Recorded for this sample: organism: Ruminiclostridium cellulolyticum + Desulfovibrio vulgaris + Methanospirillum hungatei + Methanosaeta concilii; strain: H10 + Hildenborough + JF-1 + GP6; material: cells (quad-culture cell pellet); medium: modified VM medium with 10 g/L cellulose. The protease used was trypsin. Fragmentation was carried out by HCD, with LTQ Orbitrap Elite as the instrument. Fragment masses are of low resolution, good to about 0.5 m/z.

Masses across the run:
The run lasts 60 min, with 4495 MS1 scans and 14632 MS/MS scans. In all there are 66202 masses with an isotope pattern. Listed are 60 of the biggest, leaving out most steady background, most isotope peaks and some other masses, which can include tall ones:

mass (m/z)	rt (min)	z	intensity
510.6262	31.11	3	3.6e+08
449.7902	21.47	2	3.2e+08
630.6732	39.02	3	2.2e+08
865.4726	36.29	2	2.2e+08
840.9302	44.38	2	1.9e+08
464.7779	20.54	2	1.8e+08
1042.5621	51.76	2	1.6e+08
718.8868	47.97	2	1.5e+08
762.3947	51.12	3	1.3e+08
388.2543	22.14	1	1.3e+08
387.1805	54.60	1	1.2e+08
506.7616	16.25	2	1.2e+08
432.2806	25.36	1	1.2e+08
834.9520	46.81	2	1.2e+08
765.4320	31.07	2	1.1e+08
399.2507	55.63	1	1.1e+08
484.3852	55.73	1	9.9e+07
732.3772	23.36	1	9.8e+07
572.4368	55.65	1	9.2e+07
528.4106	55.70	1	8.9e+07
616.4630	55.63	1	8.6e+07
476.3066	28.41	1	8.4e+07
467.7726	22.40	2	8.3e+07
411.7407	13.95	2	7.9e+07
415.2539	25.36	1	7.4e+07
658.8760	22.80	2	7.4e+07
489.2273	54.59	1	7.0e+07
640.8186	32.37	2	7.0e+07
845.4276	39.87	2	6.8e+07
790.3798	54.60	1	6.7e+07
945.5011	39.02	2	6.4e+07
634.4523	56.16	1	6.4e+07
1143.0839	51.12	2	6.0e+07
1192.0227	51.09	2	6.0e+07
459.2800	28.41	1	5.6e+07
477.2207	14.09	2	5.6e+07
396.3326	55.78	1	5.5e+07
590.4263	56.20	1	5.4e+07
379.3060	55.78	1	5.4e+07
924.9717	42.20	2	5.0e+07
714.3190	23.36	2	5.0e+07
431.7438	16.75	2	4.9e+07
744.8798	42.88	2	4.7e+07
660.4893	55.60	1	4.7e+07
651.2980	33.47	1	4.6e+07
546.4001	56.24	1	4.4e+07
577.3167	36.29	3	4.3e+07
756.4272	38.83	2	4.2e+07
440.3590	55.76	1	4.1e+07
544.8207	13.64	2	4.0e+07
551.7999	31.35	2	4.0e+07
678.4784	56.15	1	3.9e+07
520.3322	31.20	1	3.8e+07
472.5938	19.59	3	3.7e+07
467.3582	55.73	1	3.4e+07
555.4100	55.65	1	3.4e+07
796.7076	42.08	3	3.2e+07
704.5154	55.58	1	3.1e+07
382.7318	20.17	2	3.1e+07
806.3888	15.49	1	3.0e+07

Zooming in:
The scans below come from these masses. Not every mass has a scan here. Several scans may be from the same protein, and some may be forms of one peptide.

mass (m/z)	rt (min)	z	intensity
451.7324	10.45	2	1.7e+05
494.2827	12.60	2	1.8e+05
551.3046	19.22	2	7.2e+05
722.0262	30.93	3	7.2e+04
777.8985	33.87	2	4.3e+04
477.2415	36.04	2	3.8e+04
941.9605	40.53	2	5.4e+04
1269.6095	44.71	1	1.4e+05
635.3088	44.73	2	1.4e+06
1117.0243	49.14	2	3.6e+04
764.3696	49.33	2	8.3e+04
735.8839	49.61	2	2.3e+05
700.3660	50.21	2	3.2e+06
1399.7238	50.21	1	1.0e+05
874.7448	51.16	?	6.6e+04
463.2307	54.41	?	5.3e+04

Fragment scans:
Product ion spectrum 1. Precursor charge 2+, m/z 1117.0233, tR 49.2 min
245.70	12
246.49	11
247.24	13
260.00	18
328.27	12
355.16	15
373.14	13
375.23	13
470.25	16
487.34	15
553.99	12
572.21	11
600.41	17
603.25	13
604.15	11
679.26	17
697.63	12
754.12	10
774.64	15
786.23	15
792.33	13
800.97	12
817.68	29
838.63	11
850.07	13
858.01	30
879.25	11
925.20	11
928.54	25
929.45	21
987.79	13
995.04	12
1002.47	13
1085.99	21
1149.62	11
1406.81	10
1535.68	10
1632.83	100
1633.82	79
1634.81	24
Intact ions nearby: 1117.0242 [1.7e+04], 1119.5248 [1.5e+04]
Ion assignments:
260.00: b3
355.16: b4-H2O
373.14: b4
375.23: y3
470.25: b5-NH3
487.34: b5
572.21: a6
600.41: b6
603.25: y5
679.26: b7-H2O
697.63: b7
928.54: y8
1406.81: y13
1535.68: y14
1632.83: y15
1633.82: y15 M+1
Proposed sequence: DGSLNIPESGNGYPDILDEAR picked at isotope +1
Match confidence: 0.98
Source protein: Glucanase (Ccel_0732, B8I7V4)

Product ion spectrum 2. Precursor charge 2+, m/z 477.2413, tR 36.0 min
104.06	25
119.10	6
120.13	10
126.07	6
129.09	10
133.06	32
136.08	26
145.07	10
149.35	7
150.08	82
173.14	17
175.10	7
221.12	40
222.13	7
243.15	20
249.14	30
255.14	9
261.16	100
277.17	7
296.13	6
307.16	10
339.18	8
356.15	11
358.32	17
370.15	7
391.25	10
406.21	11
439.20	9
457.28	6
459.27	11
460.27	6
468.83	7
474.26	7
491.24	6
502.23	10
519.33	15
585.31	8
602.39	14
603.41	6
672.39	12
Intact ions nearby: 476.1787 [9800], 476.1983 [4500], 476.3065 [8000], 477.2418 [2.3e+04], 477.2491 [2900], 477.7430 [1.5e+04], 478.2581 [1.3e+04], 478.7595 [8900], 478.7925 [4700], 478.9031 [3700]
Ion assignments:
104.06: immonium M
150.08: y1
221.12: y2
249.14: a2
277.17: b2
391.25: b3
491.24: a5
502.23: b5-NH3
519.33: b5
Proposed sequence: YINGALTAM
Match confidence: 0.50
Lower-ranked matches: YINGAITAM (0.50)
Source protein: Glucanase (Ccel_0732, B8I7V4)

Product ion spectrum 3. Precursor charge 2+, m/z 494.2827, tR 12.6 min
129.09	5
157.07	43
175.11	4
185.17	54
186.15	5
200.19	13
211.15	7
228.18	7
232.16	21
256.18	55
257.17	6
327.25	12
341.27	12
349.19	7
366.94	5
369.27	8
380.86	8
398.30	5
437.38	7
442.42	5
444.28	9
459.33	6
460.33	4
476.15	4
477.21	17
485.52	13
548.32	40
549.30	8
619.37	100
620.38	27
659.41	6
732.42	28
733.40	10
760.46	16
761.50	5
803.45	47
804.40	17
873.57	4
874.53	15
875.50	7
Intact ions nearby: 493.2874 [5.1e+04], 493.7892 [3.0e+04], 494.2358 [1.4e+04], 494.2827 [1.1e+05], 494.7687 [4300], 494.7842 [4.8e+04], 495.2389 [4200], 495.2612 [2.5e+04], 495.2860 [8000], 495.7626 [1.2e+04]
Ion assignments:
157.07: a2
175.11: y1
185.17: b2
228.18: a3
256.18: b3
341.27: a4
349.19: y3
366.94: y7 2+
369.27: b4
459.33: y4-H2O
477.21: y4
485.52: precursor-H2O 2+
548.32: y5
549.30: y5 M+1
619.37: y6
620.38: y6 M+1
732.42: y7
733.40: y7 M+1
803.45: y8
804.40: y8 M+1
874.53: y9
875.50: y9 M+1
Proposed sequence: LAAIAAQSSR
Match confidence: 0.99
Source protein: Glucanase (Ccel_0732, B8I7V4)

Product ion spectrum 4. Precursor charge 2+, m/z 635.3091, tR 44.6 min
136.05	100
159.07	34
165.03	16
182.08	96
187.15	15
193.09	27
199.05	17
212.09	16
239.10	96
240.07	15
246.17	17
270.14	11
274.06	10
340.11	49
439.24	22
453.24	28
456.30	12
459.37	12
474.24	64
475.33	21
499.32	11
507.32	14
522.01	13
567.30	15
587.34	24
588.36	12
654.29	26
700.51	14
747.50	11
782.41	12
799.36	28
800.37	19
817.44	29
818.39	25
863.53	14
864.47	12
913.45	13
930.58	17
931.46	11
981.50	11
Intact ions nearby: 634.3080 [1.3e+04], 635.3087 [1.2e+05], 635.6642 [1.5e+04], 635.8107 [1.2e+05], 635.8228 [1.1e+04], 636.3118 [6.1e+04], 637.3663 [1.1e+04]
Ion assignments:
136.05: immonium Y
165.03: y1-NH3
182.08: y1
212.09: b2
239.10: y2
340.11: y3
439.24: b4
453.24: y4
567.30: b5
654.29: b6
799.36: b7-H2O
817.44: b7
913.45: b8-NH3
930.58: b8
931.46: b8 M+1
Proposed sequence: NPNIQSYITGY
Match confidence: 0.99
Source protein: Glucanase (Ccel_0732, B8I7V4)

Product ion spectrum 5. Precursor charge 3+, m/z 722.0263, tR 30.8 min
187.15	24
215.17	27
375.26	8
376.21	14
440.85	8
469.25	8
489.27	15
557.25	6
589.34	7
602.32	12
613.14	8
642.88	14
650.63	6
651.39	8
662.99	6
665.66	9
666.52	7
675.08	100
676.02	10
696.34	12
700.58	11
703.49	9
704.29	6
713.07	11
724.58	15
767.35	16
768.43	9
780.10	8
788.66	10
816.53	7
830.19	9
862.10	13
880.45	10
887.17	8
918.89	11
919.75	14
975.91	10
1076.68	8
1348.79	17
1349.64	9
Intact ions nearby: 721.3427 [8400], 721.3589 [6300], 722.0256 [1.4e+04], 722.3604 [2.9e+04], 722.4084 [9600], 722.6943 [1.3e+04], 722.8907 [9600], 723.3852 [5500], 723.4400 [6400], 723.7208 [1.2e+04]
Ion assignments:
187.15: a2
215.17: b2
440.85: y8 2+
589.34: b5
613.14: y17 3+
642.88: b12 2+
650.63: y18 3+
675.08: y13 2+
696.34: y6
724.58: y14 2+
767.35: y7
768.43: y7 M+1
788.66: y15 2+
816.53: b7
862.10: y16 2+
880.45: y8
918.89: y17 2+
975.91: y18 2+
1348.79: y13
1349.64: y13 M+1
Proposed sequence: TLLNM[Oxidation]QVPAGNELAGM[Oxidation]AHHK
Match confidence: 0.90
Source protein: Glucanase (Ccel_0732, B8I7V4)

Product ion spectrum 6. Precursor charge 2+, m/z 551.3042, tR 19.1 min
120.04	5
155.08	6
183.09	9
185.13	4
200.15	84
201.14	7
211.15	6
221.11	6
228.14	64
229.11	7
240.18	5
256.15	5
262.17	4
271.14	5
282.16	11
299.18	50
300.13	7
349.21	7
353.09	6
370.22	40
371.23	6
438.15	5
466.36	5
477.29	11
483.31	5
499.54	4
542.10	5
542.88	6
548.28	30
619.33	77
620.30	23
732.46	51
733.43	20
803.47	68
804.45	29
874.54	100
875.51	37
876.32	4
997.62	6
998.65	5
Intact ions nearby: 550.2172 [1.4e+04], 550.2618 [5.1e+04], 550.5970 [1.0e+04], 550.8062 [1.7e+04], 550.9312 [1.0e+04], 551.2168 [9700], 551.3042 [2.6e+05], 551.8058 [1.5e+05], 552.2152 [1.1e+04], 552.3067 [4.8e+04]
Against scan 3, this peptide measures about 114.04 Da heavier. Recurring here: that scan's y3, y4, y5, y6, y7, y8 and y9. Moved by the same mass: scan 3's b2 to 299.18 (b3 here), b3 to 370.22 (b4 here), b4 to 483.31 (b5 here).
Ion assignments:
200.15: a2
211.15: b2-NH3
228.14: b2
262.17: y2
271.14: a3
282.16: b3-NH3
299.18: b3
349.21: y3
353.09: b4-NH3
370.22: b4
371.23: b4 M+1
466.36: b5-NH3
477.29: y4
483.31: b5
548.28: y5
619.33: y6
620.30: y6 M+1
732.46: y7
733.43: y7 M+1
803.47: y8
804.45: y8 M+1
874.54: y9
875.51: y9 M+1
Proposed sequence: NLAAIAAQSSR
Match confidence: 0.99
Source protein: Glucanase (Ccel_0732, B8I7V4)

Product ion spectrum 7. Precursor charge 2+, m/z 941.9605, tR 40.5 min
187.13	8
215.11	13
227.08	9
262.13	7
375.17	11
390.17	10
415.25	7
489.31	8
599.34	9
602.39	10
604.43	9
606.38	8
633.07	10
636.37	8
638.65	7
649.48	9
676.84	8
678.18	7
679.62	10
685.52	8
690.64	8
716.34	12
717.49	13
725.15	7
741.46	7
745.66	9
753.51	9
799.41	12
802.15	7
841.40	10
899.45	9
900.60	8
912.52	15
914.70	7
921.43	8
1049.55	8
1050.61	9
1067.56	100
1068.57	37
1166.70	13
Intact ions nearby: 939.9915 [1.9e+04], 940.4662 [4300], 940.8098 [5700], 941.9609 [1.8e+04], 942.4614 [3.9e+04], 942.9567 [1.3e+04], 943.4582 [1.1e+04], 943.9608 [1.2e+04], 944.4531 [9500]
Against scan 5, this peptide measures about 281.15 Da lighter. Shared peaks include that scan's b2. Shifted by that mass: scan 5's y6 to 415.25 (y4 here), y8 to 599.34 (y6 here), y13 to 1067.56 (y11 here).
Ion assignments:
187.13: a2
215.11: b2
227.08: y2
415.25: y4
599.34: y6
717.49: b6
799.41: b7-NH3
899.45: y9
1049.55: y11-H2O
1050.61: y11-NH3
1067.56: y11
1068.57: y11 M+1
1166.70: y12
Proposed sequence: TLLNM[Oxidation]QVPAGNELAGMAH
Match confidence: 0.90
Source protein: Glucanase (Ccel_0732, B8I7V4)

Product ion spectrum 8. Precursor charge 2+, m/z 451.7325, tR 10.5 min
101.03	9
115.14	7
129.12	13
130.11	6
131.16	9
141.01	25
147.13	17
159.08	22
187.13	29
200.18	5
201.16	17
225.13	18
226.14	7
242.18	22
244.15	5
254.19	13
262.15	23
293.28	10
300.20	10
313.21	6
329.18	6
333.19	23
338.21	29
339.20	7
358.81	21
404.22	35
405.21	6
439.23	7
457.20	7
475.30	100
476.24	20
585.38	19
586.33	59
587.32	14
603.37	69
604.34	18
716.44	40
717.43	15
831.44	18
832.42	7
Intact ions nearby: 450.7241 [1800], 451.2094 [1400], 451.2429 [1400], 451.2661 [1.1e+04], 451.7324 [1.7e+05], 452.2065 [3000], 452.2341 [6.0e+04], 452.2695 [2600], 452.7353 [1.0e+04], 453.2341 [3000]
Ion assignments:
129.12: y1-H2O
147.13: y1
159.08: a2
187.13: b2
244.15: y2-H2O
262.15: y2
293.28: y6-H2O 2+
300.20: b3
333.19: y3
358.81: y7 2+
404.22: y4
405.21: y4 M+1
457.20: y5-H2O
475.30: y5
476.24: y5 M+1
585.38: y6-H2O
586.33: y6-NH3
587.32: y6-NH3 M+1
603.37: y6
604.34: y6 M+1
716.44: y7
717.43: y7 M+1
831.44: y8
832.42: y8 M+1
Proposed sequence: AN[Deamidated]IQAAADK
Match confidence: 0.99
Source protein: Glucanase (Ccel_0732, B8I7V4)

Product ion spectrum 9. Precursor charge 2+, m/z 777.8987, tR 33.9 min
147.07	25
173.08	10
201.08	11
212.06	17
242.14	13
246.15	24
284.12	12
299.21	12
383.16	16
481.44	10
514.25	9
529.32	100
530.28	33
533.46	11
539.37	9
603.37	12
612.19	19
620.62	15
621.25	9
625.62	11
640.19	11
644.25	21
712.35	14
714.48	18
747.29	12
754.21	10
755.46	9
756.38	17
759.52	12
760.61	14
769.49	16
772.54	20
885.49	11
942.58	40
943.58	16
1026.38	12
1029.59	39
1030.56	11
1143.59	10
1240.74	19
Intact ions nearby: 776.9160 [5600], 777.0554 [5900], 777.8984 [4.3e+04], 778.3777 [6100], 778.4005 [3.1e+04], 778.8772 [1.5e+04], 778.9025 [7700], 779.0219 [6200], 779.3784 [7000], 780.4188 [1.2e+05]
Ion assignments:
147.07: y1
173.08: a2
201.08: b2
246.15: y2
529.32: y4
530.28: y4 M+1
644.25: y5
772.54: y6
885.49: y7
942.58: y8
943.58: y8 M+1
1026.38: b11
1029.59: y9
1030.56: y9 M+1
1143.59: y10
1240.74: y11
Proposed sequence: LSGGPNSGLQDPWVK
Match confidence: 0.99
Source protein: Glucanase (Ccel_0732, B8I7V4)

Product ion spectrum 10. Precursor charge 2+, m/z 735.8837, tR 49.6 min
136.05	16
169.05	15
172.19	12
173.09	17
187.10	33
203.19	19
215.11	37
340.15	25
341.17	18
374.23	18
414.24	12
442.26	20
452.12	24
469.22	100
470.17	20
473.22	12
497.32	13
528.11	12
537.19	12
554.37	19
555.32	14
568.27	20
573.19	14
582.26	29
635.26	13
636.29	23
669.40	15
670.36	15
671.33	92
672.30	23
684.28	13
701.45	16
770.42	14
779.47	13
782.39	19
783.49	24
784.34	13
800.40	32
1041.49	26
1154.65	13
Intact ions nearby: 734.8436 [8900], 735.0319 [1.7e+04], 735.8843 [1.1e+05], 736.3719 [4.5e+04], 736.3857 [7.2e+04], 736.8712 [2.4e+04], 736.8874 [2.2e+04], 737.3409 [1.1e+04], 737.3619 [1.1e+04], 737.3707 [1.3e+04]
Ion assignments:
187.10: a2
203.19: y2
215.11: b2
414.24: a4
442.26: b4
573.19: b5
671.33: y7
672.30: y7 M+1
684.28: b6-NH3
701.45: b6
770.42: y8
782.39: b7-H2O
783.49: b7-NH3
784.34: b7-NH3 M+1
800.40: b7
Proposed sequence: TLLNMQVPAGNELA
Match confidence: 0.90
Source protein: Glucanase (Ccel_0732, B8I7V4)

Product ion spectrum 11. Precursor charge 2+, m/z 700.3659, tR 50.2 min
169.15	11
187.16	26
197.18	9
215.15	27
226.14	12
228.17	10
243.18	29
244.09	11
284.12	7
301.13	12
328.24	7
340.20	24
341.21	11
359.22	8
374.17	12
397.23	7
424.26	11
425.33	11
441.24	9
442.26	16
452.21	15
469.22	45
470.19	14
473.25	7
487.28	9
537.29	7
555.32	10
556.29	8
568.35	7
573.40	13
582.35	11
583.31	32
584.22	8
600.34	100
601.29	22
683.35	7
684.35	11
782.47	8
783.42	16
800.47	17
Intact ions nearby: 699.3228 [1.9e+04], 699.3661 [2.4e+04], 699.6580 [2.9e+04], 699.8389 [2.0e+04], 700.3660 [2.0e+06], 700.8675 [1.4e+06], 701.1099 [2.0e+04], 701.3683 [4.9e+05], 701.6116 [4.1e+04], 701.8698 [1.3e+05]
Compared with scan 10, the neutral mass is about 71.04 Da lighter. Recurring here: scan 10's b2, b4, b5 and b7. Moved by the same mass: scan 10's y7 to 600.34 (y6 here).
Ion assignments:
187.16: a2
197.18: b2-H2O
215.15: b2
243.18: y2-H2O
328.24: b3
424.26: b4-H2O
442.26: b4
555.32: b5-H2O
573.40: b5
582.35: y6-H2O
583.31: y6-NH3
584.22: y6-NH3 M+1
600.34: y6
601.29: y6 M+1
683.35: b6-H2O
684.35: b6-NH3
782.47: b7-H2O
783.42: b7-NH3
800.47: b7
Proposed sequence: TLLNMQVPAGNEL
Match confidence: 0.90
Source protein: Glucanase (Ccel_0732, B8I7V4)

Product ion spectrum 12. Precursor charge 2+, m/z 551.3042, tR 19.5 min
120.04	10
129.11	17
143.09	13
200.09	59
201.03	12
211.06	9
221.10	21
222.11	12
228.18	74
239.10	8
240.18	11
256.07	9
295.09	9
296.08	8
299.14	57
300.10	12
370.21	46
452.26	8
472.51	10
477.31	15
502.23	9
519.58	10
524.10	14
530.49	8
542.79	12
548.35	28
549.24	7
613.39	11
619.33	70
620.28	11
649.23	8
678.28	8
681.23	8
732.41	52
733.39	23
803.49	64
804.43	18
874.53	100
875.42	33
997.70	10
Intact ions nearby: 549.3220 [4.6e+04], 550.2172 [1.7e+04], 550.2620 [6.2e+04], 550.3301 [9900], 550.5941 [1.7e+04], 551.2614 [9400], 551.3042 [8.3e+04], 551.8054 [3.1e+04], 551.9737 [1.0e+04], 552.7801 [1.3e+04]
The same precursor as scan 6 and at about the same time. The peaks in common include that scan's b3, b4, y4, y5, y6, y7, y8 and y9.
Ion assignments:
200.09: a2
211.06: b2-NH3
228.18: b2
299.14: b3
370.21: b4
477.31: y4
548.35: y5
549.24: y5 M+1
619.33: y6
620.28: y6 M+1
732.41: y7
733.39: y7 M+1
803.49: y8
804.43: y8 M+1
874.53: y9
875.42: y9 M+1
Proposed sequence: NLAAIAAQSSR
Match confidence: 0.99
Source protein: Glucanase (Ccel_0732, B8I7V4)

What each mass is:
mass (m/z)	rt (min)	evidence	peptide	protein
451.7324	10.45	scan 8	AN[Deamidated]IQAAADK	Glucanase (B8I7V4)
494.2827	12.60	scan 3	LAAIAAQSSR	Glucanase (B8I7V4)
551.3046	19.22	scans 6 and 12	NLAAIAAQSSR	Glucanase (B8I7V4)
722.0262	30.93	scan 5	TLLNM[Oxidation]QVPAGNELAGM[Oxidation]AHHK	Glucanase (B8I7V4)
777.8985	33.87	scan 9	LSGGPNSGLQDPWVK	Glucanase (B8I7V4)
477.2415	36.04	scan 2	YINGALTAM (I or L uncertain)	Glucanase (B8I7V4)
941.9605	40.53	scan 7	TLLNM[Oxidation]QVPAGNELAGMAH	Glucanase (B8I7V4)
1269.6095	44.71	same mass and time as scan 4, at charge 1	NPNIQSYITGY	Glucanase (B8I7V4)
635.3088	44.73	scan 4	NPNIQSYITGY	Glucanase (B8I7V4)
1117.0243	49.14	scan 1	DGSLNIPESGNGYPDILDEAR picked at isotope +1	Glucanase (B8I7V4)
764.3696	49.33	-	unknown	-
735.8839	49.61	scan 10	TLLNMQVPAGNELA	Glucanase (B8I7V4)
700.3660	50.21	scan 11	TLLNMQVPAGNEL	Glucanase (B8I7V4)
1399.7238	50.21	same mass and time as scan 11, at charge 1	TLLNMQVPAGNEL	Glucanase (B8I7V4)
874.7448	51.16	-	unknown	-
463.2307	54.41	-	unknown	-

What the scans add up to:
- Scans 1, 2, 3, 4, 5, 6, 7, 8, 9, 10, 11 and 12: 11 peptides of Glucanase (Ccel_0732, B8I7V4). These scans cover residues 414-434, 439-458, 490-500, 627-635, 698-706, 713-723 and 752-766 of its 885 residues.